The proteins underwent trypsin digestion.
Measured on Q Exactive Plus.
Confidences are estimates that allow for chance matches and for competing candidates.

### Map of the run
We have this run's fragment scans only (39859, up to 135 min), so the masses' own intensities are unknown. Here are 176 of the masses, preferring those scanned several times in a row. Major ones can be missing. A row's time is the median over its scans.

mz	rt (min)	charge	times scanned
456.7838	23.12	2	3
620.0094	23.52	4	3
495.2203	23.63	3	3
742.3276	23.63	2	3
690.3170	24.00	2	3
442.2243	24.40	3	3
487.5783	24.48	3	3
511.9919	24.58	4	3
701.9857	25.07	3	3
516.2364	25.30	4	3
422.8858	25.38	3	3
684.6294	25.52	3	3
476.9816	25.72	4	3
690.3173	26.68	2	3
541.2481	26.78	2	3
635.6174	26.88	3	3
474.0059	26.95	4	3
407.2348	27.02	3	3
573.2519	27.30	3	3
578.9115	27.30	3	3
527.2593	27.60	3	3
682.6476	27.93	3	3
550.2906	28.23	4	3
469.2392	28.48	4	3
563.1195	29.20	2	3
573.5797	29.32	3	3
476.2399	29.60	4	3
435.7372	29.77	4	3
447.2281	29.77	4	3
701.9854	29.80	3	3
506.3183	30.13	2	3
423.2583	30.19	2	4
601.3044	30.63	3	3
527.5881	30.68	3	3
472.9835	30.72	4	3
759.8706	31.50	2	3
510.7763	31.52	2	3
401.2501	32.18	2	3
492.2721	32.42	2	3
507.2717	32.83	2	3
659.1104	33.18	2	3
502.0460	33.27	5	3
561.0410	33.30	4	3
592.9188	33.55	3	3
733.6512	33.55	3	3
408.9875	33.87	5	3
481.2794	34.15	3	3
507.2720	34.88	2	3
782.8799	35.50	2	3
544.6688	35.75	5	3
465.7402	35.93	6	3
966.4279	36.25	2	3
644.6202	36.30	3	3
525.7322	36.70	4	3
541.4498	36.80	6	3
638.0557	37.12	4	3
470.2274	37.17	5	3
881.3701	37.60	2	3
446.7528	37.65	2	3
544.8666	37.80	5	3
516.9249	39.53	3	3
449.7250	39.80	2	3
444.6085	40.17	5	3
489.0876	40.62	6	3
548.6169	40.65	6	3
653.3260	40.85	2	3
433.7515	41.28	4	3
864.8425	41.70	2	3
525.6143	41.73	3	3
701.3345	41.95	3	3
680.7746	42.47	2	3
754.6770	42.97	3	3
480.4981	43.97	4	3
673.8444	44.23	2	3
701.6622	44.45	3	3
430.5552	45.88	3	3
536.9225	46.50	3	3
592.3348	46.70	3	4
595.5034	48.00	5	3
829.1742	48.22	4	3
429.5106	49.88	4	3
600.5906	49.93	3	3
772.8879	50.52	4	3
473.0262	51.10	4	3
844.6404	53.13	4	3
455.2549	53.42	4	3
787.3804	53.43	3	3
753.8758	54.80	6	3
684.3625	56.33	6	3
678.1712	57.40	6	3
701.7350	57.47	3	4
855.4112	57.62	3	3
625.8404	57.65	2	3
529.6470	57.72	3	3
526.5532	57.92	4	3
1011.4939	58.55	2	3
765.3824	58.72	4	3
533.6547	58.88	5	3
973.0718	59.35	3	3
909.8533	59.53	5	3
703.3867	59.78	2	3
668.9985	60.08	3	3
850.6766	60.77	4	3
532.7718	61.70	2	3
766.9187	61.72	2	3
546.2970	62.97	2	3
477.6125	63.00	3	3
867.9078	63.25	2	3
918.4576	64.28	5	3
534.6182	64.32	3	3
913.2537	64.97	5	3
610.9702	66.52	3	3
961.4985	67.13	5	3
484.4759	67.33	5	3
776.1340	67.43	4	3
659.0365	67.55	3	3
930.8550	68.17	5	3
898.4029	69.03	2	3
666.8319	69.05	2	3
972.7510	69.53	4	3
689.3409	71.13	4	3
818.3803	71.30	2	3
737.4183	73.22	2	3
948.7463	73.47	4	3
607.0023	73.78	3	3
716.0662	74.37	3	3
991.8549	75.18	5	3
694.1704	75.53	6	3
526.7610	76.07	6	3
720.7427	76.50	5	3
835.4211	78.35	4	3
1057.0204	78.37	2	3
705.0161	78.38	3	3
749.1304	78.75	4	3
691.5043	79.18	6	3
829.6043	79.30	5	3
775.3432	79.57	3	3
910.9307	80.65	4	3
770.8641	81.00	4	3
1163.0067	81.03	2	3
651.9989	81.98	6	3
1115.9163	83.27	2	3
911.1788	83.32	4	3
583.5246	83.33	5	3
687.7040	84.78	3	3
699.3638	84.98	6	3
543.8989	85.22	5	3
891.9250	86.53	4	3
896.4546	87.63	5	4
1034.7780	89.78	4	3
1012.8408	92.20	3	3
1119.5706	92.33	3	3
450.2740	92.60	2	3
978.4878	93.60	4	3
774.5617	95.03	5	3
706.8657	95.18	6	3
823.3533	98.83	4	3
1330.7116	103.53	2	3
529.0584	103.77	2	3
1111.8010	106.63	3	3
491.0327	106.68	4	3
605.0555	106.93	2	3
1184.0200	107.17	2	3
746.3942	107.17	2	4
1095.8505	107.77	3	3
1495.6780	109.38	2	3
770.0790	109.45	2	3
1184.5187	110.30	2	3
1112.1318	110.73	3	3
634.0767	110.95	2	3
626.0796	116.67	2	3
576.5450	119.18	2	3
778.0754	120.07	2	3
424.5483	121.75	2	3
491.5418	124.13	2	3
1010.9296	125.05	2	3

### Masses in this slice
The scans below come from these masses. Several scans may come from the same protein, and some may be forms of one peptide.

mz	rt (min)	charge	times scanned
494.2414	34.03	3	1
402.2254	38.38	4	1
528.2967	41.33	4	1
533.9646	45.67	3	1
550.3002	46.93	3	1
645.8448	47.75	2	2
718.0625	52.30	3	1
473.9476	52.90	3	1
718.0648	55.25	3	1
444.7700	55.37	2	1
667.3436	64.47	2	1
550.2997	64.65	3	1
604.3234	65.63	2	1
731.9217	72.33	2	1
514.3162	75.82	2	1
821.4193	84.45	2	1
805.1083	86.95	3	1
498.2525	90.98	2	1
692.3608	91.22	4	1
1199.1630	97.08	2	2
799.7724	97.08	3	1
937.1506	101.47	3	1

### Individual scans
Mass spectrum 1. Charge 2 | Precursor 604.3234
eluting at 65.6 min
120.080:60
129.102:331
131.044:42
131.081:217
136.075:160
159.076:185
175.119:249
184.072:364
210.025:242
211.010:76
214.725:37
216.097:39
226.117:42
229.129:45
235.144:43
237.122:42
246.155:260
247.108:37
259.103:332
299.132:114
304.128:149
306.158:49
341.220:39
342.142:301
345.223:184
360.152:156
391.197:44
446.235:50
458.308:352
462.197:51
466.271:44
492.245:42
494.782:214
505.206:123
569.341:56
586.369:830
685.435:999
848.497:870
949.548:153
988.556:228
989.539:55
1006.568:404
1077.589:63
Matches: {"[Carbamyl]-SAGTYVQIVAR": 0.90}
Marked peaks: 685.44: y6; 848.50: y7; 586.37: y5; 1006.57: y9; 184.07: b2-H2O; 458.31: y4; 259.10: b3; 342.14: b4-H2O; 246.16: y2; 175.12: y1; 988.56: y9-H2O; 131.08: GT-CO internal; 494.78: y9-H2O++; 159.08: GT internal; 345.22: y3; 136.08: imm(Y); 360.15: b4; 949.55: y8; 505.21: b5-H2O; 569.34: y5-NH3; 989.54: y9-NH3; 229.13: y2-NH3; 391.20: YVQ internal; 466.27: y8-H2O++; 131.04: b1; 492.25: TYVQ internal; 341.22: VQI internal

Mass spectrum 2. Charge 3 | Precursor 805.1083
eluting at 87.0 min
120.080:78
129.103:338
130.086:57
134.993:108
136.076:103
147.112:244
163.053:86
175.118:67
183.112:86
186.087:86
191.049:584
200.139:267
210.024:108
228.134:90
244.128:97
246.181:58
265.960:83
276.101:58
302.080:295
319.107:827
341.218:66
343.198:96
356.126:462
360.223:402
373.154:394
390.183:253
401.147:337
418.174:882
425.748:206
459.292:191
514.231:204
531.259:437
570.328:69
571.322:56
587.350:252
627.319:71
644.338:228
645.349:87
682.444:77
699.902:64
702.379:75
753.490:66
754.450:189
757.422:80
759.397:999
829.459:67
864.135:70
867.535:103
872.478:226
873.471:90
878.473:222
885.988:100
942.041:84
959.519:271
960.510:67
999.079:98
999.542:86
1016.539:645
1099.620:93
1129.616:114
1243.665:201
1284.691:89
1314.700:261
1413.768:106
Matches: {"[Carbamyl]-M[Oxidation]QVILLDKVANLGSLGDQVNVK": 0.90}
Marked peaks: 759.40: y7; 418.17: b3; 319.11: b2; 1016.54: y10; 191.05: b1; 531.26: b4; 360.22: y3; 129.10: y1-H2O; 401.15: b3-NH3; 302.08: b2-NH3; 959.52: y9; 200.14: QV-CO internal; 1314.70: y13; 390.18: a3; 587.35: y5; 147.11: y1; 644.34: b5; 872.48: y8; 514.23: b4-NH3; 1243.67: y12; 459.29: y4; 1129.62: y11; 1413.77: y14; 244.13: DK internal; 343.20: y3-NH3; 1099.62: b9; 228.13: QV internal; 1284.69: b11; 186.09: AN internal; 163.05: a1; 942.04: y18++; 757.42: b6; 702.38: y6; 627.32: b5-NH3; 570.33: y5-NH3; 341.22: QVI internal; 246.18: y2; 130.09: y1-NH3

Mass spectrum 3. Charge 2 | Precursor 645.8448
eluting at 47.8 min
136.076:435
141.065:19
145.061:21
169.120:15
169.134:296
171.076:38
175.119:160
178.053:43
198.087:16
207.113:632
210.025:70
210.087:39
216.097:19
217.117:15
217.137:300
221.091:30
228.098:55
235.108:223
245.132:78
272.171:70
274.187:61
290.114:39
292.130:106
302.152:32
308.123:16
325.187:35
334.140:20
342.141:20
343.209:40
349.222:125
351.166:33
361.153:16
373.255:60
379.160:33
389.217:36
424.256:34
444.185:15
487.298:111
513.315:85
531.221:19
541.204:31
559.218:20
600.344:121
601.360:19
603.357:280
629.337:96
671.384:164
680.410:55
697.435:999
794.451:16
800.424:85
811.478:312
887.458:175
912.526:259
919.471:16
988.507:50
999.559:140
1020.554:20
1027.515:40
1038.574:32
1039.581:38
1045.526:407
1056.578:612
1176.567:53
Matches: {"AYGSTNPINVVR": 0.99}
Marked peaks: 697.44: y6; 207.11: a2; 1056.58: y10; 136.08: imm(Y); 811.48: y7; 912.53: y8; 235.11: b2; 175.12: y1; 999.56: y9; 349.22: y6++; 487.30: y4; 292.13: b3; 274.19: y2; 373.26: y3; 680.41: y6-NH3; 290.11: YGS-H2O internal; 1039.58: y10-H2O iso1; 325.19: NPI internal; 424.26: PINV internal; 351.17: a4; 379.16: b4; 1038.57: y10-H2O; 221.09: YG internal; 145.06: GS internal; 216.10: TN internal; 361.15: b4-H2O; 794.45: y7-NH3; 308.12: YGS internal; 198.09: TN-H2O internal

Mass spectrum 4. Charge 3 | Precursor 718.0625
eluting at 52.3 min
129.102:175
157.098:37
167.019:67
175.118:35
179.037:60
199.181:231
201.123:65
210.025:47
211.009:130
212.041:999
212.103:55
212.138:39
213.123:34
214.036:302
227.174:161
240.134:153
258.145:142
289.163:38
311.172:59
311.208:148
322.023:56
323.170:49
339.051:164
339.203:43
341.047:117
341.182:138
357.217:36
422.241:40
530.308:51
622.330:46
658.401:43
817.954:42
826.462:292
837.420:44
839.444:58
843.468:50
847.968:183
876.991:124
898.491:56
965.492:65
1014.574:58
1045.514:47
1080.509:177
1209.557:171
Matches: {"VGTVTPNVAEAVK[Carbamyl]NAKAGQVR": 0.40}
Marked peaks: 826.46: y8-NH3; 847.97: y16++; 129.10: a2; 240.13: b3-H2O; 258.15: b3; 311.17: PNV internal; 1014.57: y9; 839.44: y16-NH3++; 898.49: y17++; 530.31: y5; 843.47: y8; 339.20: b4-H2O; 658.40: y6; 422.24: y8++; 157.10: b2; 357.22: b4; 175.12: y1

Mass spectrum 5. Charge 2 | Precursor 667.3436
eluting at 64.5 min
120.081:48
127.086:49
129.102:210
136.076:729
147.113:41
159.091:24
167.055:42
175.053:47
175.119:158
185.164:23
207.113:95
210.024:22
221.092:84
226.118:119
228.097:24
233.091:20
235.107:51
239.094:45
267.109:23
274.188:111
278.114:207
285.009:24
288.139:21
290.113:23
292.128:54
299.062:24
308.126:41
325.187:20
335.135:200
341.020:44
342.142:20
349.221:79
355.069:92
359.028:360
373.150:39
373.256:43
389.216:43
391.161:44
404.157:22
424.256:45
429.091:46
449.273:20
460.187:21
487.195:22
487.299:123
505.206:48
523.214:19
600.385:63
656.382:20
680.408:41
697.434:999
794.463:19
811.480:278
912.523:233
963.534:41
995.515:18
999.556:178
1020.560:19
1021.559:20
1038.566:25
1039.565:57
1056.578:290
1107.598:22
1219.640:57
Against scan 3, this peptide measures about 43.00 Da heavier. Recurring here: scan 3's y3, y4, y6, y6++, y7, y8, y9 and y10. Moved by the same mass: that scan's b2 to 278.11, b3 to 335.14.
Matches: {"[Carbamyl]-AYGSTNPINVVR": 0.85}
Marked peaks: 697.43: y6; 136.08: imm(Y); 1056.58: y10; 811.48: y7; 912.52: y8; 278.11: b2; 335.14: b3; 999.56: y9; 175.12: y1; 487.30: y4; 274.19: y2; 221.09: YG internal; 349.22: y6++; 600.39: y5; 1219.64: y11; 505.21: b5-H2O; 424.26: PINV internal; 373.26: y3; 680.41: y6-NH3; 308.13: YGS internal; 1038.57: y10-H2O; 290.11: YGS-H2O internal; 404.16: b4-H2O; 325.19: NPI internal; 523.21: b5

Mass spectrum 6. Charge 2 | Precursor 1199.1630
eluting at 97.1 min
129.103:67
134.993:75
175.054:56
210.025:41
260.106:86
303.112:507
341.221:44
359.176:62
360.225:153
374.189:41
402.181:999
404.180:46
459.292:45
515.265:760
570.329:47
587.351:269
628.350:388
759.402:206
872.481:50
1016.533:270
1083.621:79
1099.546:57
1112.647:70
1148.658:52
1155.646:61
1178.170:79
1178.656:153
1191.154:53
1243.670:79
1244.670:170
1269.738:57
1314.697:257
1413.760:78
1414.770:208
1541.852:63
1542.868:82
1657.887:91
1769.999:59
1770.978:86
Relative to scan 2, the neutral mass is about 15.99 Da lighter. Shared peaks include scan 2's y4, y5, y7, y8, y10, y12, y13 and y14. Moved by the same mass: scan 2's b1 to 175.05, b2 to 303.11, b3 to 402.18, b4 to 515.27, b5 to 628.35.
Matches: {"[Carbamyl]-MQVILLDKVANLGSLGDQVNVK": 0.90}
Marked peaks: 402.18: b3; 515.27: b4; 303.11: b2; 628.35: b5; 1016.53: y10; 587.35: y5; 1314.70: y13; 759.40: y7; 360.23: y3; 1542.87: y15 iso1; 1243.67: y12; 1083.62: b9; 1413.76: y14; 129.10: y1-H2O; 1541.85: y15; 1770.00: y17; 175.05: b1; 872.48: y8; 570.33: y5-NH3; 459.29: y4; 374.19: a3

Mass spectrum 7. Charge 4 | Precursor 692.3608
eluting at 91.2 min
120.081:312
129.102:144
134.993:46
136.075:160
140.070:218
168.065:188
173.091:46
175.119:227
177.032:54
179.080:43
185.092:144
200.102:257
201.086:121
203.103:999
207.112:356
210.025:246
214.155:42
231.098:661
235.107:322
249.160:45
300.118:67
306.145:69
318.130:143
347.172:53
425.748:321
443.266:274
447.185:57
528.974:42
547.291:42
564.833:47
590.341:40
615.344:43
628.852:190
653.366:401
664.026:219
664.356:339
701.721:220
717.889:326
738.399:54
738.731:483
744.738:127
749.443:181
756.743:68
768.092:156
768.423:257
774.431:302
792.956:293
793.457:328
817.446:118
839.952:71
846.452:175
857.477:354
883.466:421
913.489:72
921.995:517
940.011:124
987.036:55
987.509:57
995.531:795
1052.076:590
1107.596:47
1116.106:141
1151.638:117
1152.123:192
Matches: {"TESFAQLFEESLKEIETRPGSIVR": 0.99}
Marked peaks: 203.10: a2; 995.53: y17++; 231.10: b2; 1052.08: y18++; 922.00: y16++; 207.11: SF-CO internal; 857.48: y15++; 664.36: y17+++ iso1; 793.46: y14++ iso1; 235.11: SF internal; 120.08: imm(F); 792.96: y14++; 443.27: y8++; 768.42: y20+++ iso1; 200.10: AQ internal; 175.12: y1; 701.72: y18+++; 664.03: y17+++; 628.85: y11++; 749.44: y13++; 768.09: y20+++; 318.13: b3; 1116.11: y19++; 913.49: y16-NH3++; 306.15: SFA internal; 300.12: b3-H2O; 447.19: b4-H2O; 347.17: FAQ internal; 1107.60: y19-NH3++; 528.97: y14+++

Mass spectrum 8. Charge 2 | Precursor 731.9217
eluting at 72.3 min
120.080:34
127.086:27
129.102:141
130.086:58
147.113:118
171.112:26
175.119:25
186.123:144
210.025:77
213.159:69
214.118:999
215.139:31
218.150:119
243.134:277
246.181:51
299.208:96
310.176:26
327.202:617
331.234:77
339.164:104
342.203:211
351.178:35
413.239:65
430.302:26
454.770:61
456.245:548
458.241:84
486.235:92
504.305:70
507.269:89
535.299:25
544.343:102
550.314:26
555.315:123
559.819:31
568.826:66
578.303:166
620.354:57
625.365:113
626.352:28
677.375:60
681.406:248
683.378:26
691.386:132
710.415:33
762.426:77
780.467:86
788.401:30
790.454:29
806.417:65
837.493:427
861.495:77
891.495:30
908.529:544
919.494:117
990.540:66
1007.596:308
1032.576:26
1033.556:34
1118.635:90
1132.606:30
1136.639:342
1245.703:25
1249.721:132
Matches: {"[Carbamyl]-AVLEVAGVHNVLAK": 0.85}
Marked peaks: 214.12: b2; 327.20: b3; 456.25: b4; 908.53: y9; 837.49: y8; 1136.64: y11; 1007.60: y10; 243.13: LE internal; 681.41: y6; 342.20: VLE internal; 186.12: a2; 129.10: y1-H2O; 1249.72: y12; 555.32: b5; 218.15: y2; 147.11: y1; 919.49: b9; 625.37: y12++; 544.34: y5; 299.21: a3; 1118.64: y11-H2O; 780.47: y7; 331.23: y3; 504.31: y10++; 213.16: VL internal; 568.83: y11++; 413.24: LEVA internal; 454.77: y9++; 130.09: y1-NH3; 351.18: VHN internal; 1033.56: b10; 215.14: LE-CO internal; 559.82: y11-H2O++; 891.50: y9-NH3; 1132.61: b11; 626.35: b6; 430.30: y4; 171.11: VA internal; 683.38: b7; 1245.70: b12

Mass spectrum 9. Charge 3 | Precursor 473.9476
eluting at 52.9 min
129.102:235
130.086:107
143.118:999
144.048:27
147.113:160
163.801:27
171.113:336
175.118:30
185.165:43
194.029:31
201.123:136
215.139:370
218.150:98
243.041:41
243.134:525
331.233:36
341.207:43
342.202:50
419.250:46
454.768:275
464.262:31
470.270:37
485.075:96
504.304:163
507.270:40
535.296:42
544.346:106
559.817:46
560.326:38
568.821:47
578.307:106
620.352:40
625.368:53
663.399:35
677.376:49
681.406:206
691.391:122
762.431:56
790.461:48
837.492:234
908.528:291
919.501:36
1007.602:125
Compared with scan 8, this peptide measures about 43.01 Da lighter. Recurring here: scan 8's y6, y8, y9, y9++, y10, y10++, y11++ and y12++. Moved by the same mass: scan 8's b2 to 171.11.
Matches: {"AVLEVAGVHNVLAK": 0.99}
Marked peaks: 143.12: a2; 243.13: LE internal; 215.14: LE-CO internal; 171.11: b2; 908.53: y9; 454.77: y9++; 129.10: y1-H2O; 837.49: y8; 681.41: y6; 504.30: y10++; 147.11: y1; 201.12: y2-NH3; 1007.60: y10; 130.09: y1-NH3; 544.35: y5; 218.15: y2; 625.37: y12++; 342.20: VLE internal; 568.82: y11++; 419.25: y8++; 559.82: y11-H2O++; 341.21: y6++; 331.23: y3; 464.26: HNVL internal

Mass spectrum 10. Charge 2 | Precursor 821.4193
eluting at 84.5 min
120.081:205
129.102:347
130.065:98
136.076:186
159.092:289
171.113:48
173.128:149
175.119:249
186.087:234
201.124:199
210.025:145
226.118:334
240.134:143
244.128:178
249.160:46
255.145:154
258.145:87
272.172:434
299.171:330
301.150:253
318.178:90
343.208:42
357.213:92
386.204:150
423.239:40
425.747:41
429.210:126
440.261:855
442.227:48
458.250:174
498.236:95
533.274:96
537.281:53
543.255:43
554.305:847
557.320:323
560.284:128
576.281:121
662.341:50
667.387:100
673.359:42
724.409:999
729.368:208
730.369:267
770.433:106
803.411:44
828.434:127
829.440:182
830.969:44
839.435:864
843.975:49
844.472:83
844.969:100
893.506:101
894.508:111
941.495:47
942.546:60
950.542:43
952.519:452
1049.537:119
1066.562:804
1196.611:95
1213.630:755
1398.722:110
Matches: {"[Carbamyl]-SLGQFNLDGINPAPR": 0.90}
Marked peaks: 724.41: y7; 839.44: y8; 440.26: y4; 554.31: y5; 1066.56: y10; 1213.63: y11; 952.52: y9; 272.17: y2; 226.12: b2-H2O; 299.17: LGQ internal; 301.15: b3; 175.12: y1; 186.09: GQ internal; 120.08: imm(F); 244.13: b2; 255.15: y2-NH3; 429.21: b4; 576.28: b5; 1049.54: y10-NH3; 1398.72: y13; 667.39: y6; 1196.61: y11-NH3; 537.28: y5-NH3; 662.34: y12-H2O++; 171.11: LG internal; 803.41: b7; 343.21: y3; 423.24: y4-NH3

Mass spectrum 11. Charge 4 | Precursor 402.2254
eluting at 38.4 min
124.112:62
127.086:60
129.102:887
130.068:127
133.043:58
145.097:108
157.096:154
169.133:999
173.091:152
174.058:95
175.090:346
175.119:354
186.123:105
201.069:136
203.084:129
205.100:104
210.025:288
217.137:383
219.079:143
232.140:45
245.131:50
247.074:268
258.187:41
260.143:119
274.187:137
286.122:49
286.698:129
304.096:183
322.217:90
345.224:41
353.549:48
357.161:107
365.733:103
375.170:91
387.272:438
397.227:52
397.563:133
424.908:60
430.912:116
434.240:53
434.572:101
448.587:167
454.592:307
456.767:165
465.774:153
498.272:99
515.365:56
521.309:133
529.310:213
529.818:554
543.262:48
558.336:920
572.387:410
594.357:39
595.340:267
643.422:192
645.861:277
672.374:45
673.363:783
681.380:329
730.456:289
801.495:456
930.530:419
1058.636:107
Matches: {"LMATMKEASAGKLVR": 0.99}
Marked peaks: 529.82: y10++; 801.50: y8; 387.27: y3; 930.53: y9; 572.39: y5; 217.14: a2; 175.12: y1; 175.09: MA-CO internal; 681.38: y13++; 454.59: y13+++; 730.46: y7; 645.86: y12++; 595.34: y11++; 643.42: y6; 456.77: y9-H2O++; 465.77: y9++; 173.09: AT internal; 274.19: y2; 521.31: y10-NH3++; 203.08: MA internal; 286.70: y5++; 260.14: MK internal; 430.91: y12+++; 145.10: AT-CO internal; 1058.64: y10; 186.12: GK internal; 365.73: y7++; 498.27: y14+++; 322.22: y6++; 515.37: y4; 397.23: y11+++; 245.13: b2; 353.55: y10+++; 672.37: y13-H2O++; 258.19: y4++

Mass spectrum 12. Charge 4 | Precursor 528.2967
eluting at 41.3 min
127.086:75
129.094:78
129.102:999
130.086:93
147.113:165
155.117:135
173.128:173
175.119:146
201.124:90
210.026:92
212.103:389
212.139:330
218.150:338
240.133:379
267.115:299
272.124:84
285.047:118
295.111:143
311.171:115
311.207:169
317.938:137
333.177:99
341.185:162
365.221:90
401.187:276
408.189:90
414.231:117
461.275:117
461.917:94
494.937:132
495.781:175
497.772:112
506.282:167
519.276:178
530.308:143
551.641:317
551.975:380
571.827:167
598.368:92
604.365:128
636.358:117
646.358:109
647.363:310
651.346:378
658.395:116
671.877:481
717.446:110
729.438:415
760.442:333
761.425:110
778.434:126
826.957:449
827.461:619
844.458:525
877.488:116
Matches: {"VGTVTPNVAEAVKN[Deamidated]AKAGQVR": 0.99}
Marked peaks: 129.10: a2; 827.46: y16++ iso1; 844.46: y8; 671.88: y13++; 826.96: y16++; 729.44: y7; 212.10: PN internal; 551.98: y16+++ iso1; 240.13: b3-H2O; 651.35: b7-H2O; 551.64: y16+++; 173.13: TV-CO internal; 175.12: y1; 530.31: y5; 778.43: y15++; 636.36: y12++; 877.49: y17++; 658.40: y6; 311.17: PNV internal; 365.22: y7++; 201.12: TV internal; 272.12: AEA internal

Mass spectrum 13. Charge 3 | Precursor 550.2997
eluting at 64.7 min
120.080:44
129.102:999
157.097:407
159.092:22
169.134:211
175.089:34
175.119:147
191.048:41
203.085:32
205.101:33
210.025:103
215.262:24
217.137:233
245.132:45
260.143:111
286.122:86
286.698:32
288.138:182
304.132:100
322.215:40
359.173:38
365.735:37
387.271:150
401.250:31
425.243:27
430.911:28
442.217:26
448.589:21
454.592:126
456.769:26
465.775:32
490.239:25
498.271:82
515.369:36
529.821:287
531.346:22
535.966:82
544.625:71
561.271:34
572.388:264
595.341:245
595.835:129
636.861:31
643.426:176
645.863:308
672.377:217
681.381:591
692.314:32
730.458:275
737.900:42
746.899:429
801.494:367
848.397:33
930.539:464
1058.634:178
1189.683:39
Against scan 11, the neutral mass is about 43.00 Da heavier. Recurring here: scan 11's y10, y10++, y11++, y12++, y12+++, y13++, y13+++ and y14+++. Moved by the same mass: scan 11's b2 to 288.14.
Matches: {"[Carbamyl]-LMATMKEASAGKLVR": 0.90}
Marked peaks: 129.10: a1; 681.38: y13++; 930.54: y9; 746.90: y14++; 157.10: b1; 801.49: y8; 645.86: y12++; 529.82: y10++; 730.46: y7; 572.39: y5; 595.34: y11++; 672.38: y13-H2O++; 288.14: b2; 1058.63: y10; 643.43: y6; 387.27: y3; 175.12: y1; 454.59: y13+++; 260.14: a2; 304.13: MAT internal; 286.12: MAT-H2O internal; 498.27: y14+++; 544.63: p-NH3+++; 737.90: b14++; 322.22: y6++; 1189.68: y11; 359.17: b3; 365.74: y7++; 515.37: y4; 175.09: MA-CO internal; 848.40: b7; 203.09: MA internal; 286.70: y5++; 465.78: y9++; 401.25: y8++; 636.86: y12-H2O++; 430.91: y12+++; 442.22: b4-H2O; 456.77: y9-H2O++

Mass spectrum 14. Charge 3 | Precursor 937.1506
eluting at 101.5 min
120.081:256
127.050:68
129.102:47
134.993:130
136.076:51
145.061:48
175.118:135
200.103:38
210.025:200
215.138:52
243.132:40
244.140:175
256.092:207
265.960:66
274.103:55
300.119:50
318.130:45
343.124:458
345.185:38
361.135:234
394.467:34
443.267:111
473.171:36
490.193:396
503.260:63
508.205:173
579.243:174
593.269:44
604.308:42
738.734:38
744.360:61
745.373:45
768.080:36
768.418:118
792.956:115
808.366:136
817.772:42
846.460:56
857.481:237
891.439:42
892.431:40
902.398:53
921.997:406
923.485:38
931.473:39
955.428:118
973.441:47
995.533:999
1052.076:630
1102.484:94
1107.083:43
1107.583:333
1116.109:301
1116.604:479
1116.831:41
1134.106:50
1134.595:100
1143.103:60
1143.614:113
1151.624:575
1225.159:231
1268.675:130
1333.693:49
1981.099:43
Relative to scan 7, the neutral mass is about 43.02 Da heavier. Shared peaks include that scan's y1, y8++, y14++, y15++, y16++, y17++, y18++ and y19++.
Matches: {"[Carbamyl]-TESFAQLFEESLKEIETRPGSIVR": 0.90}
Marked peaks: 995.53: y17++; 1052.08: y18++; 1151.62: y20++; 1116.60: y19++ iso1; 343.12: b3-H2O; 922.00: y16++; 490.19: b4-H2O; 1107.58: y19-NH3++; 1116.11: y19++; 120.08: imm(F); 857.48: y15++; 361.14: b3; 1225.16: y21++; 256.09: b2-H2O; 579.24: b5; 508.21: b4; 175.12: y1; 1268.68: y22++; 792.96: y14++; 1143.61: y20-NH3++ iso1; 443.27: y8++; 1143.10: y20-NH3++; 274.10: b2; 215.14: EI-CO internal; 145.06: b1; 243.13: EI internal; 931.47: p-NH3+++; 200.10: AQ internal

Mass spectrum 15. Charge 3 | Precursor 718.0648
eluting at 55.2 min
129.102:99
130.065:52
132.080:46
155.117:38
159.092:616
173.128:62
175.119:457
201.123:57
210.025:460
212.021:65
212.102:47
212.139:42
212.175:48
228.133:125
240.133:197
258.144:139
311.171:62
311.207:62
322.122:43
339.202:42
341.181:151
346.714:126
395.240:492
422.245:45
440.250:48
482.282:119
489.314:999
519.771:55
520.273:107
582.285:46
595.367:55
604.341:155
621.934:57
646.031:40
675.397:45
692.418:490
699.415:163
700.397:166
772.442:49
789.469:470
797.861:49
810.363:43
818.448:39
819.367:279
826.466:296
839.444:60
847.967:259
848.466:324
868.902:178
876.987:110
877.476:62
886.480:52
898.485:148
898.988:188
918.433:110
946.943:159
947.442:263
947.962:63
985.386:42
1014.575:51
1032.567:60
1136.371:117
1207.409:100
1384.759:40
Matches: {"VGTVTPNVAEAVKNAK[Carbamyl]AGQVR": 0.35}
Marked peaks: 175.12: y1; 848.47: y16++ iso1; 847.97: y16++; 240.13: b3-H2O; 898.99: y17++ iso1; 898.49: y17++; 258.14: b3; 129.10: a2; 839.44: y16-NH3++; 886.48: y8; 1014.58: y9; 772.44: y7; 440.25: b5-H2O; 339.20: b4-H2O; 1384.76: y13

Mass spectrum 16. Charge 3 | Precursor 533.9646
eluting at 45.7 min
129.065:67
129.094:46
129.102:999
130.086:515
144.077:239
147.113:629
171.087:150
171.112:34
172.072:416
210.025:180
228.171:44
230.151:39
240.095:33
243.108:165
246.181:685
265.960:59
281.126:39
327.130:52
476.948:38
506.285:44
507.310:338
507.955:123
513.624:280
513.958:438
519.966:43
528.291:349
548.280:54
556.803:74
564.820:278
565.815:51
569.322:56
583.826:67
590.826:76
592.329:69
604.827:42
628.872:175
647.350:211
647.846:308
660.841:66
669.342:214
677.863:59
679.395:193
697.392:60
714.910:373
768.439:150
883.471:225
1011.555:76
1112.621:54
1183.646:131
Matches: {"[Carbamyl]-QATKDAGRIAGLEVK": 0.85}
Marked peaks: 129.10: y1-H2O; 246.18: y2; 147.11: y1; 130.09: y1-NH3; 172.07: b1; 714.91: y14++; 528.29: b10++; 507.31: y10++; 564.82: y11++; 144.08: a1; 669.34: b13-NH3++; 679.40: y13++; 628.87: y12++; 243.11: b2; 556.80: b11++; 129.07: AG internal; 677.86: b13++; 548.28: b11-NH3++; 327.13: b3-NH3; 228.17: y2-H2O; 604.83: b12-NH3++; 230.15: TK internal; 476.95: y14+++; 171.11: GL internal

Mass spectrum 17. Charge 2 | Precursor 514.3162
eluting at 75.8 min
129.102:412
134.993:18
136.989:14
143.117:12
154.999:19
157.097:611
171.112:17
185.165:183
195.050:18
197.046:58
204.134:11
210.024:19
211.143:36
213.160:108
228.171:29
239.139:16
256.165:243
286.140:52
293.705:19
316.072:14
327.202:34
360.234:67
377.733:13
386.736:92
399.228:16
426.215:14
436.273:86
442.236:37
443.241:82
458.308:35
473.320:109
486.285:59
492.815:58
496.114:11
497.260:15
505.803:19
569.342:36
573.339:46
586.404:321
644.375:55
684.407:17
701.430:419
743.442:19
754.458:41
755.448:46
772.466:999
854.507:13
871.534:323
Matches: {"[Carbamyl]-LVADLIRGK": 0.75}
Marked peaks: 772.47: y7; 157.10: b1; 701.43: y6; 129.10: a1; 871.53: y8; 586.40: y5; 256.17: b2; 473.32: y4; 386.74: y7++; 436.27: y8++; 360.23: y3; 286.14: VAD internal; 754.46: y7-H2O; 327.20: b3; 228.17: a2; 505.80: p-NH3++; 293.71: y5++; 171.11: VA internal; 684.41: y6-NH3; 377.73: y7-H2O++; 854.51: y8-NH3; 143.12: VA-CO internal; 204.13: y2

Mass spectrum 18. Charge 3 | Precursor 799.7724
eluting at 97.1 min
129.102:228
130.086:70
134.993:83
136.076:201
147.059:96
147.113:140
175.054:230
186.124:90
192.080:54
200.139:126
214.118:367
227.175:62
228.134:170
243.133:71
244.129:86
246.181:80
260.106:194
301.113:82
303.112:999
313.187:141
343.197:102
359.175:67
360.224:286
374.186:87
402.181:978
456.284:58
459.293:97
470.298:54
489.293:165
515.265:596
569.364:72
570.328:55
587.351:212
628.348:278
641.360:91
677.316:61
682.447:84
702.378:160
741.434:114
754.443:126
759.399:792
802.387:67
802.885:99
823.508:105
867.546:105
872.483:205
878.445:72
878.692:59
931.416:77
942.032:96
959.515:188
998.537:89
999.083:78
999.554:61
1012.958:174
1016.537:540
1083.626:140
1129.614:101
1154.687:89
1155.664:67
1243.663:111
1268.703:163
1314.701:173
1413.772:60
Same neutral mass as scan 6, at another charge and at about the same time. The peaks in common include scan 6's y4, y5, y7, y8, y10, y12, y13 and y14.
Matches: {"[Carbamyl]-MQVILLDKVANLGSLGDQVNVK": 0.90}
Marked peaks: 303.11: b2; 402.18: b3; 759.40: y7; 515.27: b4; 1016.54: y10; 214.12: VN internal; 360.22: y3; 628.35: b5; 175.05: b1; 129.10: y1-H2O; 587.35: y5; 872.48: y8; 959.52: y9; 1314.70: y13; 228.13: QV internal; 1268.70: b11; 702.38: y6; 313.19: VNV internal; 147.11: y1; 1083.63: b9; 200.14: QV-CO internal; 741.43: b6; 1243.66: y12; 343.20: y3-NH3; 1129.61: y11; 459.29: y4; 942.03: y18++; 147.06: a1; 186.12: VN-CO internal; 374.19: a3; 244.13: DK internal; 301.11: GDQ internal; 246.18: y2; 130.09: y1-NH3; 227.18: IL internal; 1413.77: y14; 456.28: LDKV internal; 570.33: y5-NH3; 470.30: LLDK internal

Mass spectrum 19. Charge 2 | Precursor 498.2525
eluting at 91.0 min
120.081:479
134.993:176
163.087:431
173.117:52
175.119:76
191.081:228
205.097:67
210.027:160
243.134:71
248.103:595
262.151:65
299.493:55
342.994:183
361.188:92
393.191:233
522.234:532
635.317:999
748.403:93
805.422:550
Matches: {"[Carbamyl]-FGLLEMSR": 0.90}
Marked peaks: 635.32: y5; 248.10: b2; 805.42: y7; 522.23: y4; 120.08: imm(F); 163.09: a1; 393.19: y3; 191.08: b1; 748.40: y6; 361.19: b3; 175.12: y1; 243.13: LE internal; 262.15: y2

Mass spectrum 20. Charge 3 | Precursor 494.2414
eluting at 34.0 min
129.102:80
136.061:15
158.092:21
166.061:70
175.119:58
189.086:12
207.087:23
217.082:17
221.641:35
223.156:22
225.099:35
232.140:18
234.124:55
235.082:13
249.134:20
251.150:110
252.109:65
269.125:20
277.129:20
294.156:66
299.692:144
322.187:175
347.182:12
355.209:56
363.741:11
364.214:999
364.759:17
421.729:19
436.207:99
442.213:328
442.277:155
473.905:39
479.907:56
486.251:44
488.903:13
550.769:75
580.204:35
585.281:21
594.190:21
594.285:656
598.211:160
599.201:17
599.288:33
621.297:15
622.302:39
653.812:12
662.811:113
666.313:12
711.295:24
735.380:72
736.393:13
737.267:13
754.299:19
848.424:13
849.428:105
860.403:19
Matches: {"[Carbamyl]-IHSEEDERPIGR": 0.90}
Marked peaks: 364.21: y6++; 594.29: y10++; 442.21: y11+++; 442.28: y4; 299.69: y5++; 662.81: y11++; 129.10: a1; 550.77: y9++; 294.16: b2; 175.12: y1; 355.21: y6-H2O++; 486.25: y8++; 221.64: y4++; 225.10: HS internal; 207.09: HS-H2O internal; 585.28: y10-H2O++; 158.09: y1-NH3; 754.30: b6; 421.73: y7++; 232.14: y2; 217.08: SE internal; 189.09: SE-CO internal

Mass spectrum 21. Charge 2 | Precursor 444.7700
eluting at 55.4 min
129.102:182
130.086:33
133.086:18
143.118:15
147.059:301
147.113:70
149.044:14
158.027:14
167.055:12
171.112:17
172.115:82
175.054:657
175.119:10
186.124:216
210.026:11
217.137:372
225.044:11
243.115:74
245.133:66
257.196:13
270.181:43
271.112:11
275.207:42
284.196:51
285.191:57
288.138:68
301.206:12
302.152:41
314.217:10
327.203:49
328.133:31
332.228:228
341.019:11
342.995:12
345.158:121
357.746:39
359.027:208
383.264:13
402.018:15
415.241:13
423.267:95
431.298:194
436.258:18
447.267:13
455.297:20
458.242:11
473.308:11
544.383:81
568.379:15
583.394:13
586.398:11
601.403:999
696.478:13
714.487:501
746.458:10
Matches: {"[Carbamyl]-MIGLVGKK": 0.90}
Marked peaks: 601.40: y6; 175.05: b1; 714.49: y7; 147.06: a1; 332.23: y3; 186.12: GK internal; 431.30: y4; 129.10: y1-H2O; 345.16: b3; 544.38: y5; 147.11: y1; 288.14: b2; 285.19: VGK internal; 284.20: IGL internal; 327.20: GLVG internal; 270.18: GLV internal; 275.21: y2; 357.75: y7++; 130.09: y1-NH3; 436.26: p-NH3++; 171.11: IG internal; 143.12: IG-CO internal; 257.20: y2-H2O; 383.26: IGLV internal; 301.21: y6++; 458.24: b4; 314.22: y3-H2O

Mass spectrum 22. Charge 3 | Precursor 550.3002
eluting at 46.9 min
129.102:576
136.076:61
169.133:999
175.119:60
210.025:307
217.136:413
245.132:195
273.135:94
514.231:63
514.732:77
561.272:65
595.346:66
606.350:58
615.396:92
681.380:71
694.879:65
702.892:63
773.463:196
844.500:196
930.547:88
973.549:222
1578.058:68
Matches: {"LMATMKEASAGK[Carbamyl]LVR": 0.35}
Marked peaks: 217.14: a2; 973.55: y9; 773.46: y7; 844.50: y8; 245.13: b2; 615.40: y5; 175.12: y1

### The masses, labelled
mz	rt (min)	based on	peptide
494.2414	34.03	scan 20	[Carbamyl]-IHSEEDERPIGR
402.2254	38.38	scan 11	LMATMKEASAGKLVR
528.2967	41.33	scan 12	VGTVTPNVAEAVKN[Deamidated]AKAGQVR
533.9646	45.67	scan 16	[Carbamyl]-QATKDAGRIAGLEVK
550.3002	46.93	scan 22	LMATMKEASAGK[Carbamyl]LVR (only a guess)
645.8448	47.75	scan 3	AYGSTNPINVVR
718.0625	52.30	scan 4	VGTVTPNVAEAVK[Carbamyl]NAKAGQVR (only a guess)
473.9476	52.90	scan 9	AVLEVAGVHNVLAK
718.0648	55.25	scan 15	VGTVTPNVAEAVKNAK[Carbamyl]AGQVR (only a guess)
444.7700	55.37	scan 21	[Carbamyl]-MIGLVGKK
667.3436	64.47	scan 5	[Carbamyl]-AYGSTNPINVVR
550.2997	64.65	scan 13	[Carbamyl]-LMATMKEASAGKLVR
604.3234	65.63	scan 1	[Carbamyl]-SAGTYVQIVAR
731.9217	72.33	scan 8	[Carbamyl]-AVLEVAGVHNVLAK
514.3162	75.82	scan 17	[Carbamyl]-LVADLIRGK (uncertain)
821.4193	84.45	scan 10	[Carbamyl]-SLGQFNLDGINPAPR
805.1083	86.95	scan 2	[Carbamyl]-M[Oxidation]QVILLDKVANLGSLGDQVNVK
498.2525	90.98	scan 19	[Carbamyl]-FGLLEMSR
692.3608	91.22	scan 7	TESFAQLFEESLKEIETRPGSIVR
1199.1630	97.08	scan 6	[Carbamyl]-MQVILLDKVANLGSLGDQVNVK
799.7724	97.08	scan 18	[Carbamyl]-MQVILLDKVANLGSLGDQVNVK
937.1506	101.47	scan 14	[Carbamyl]-TESFAQLFEESLKEIETRPGSIVR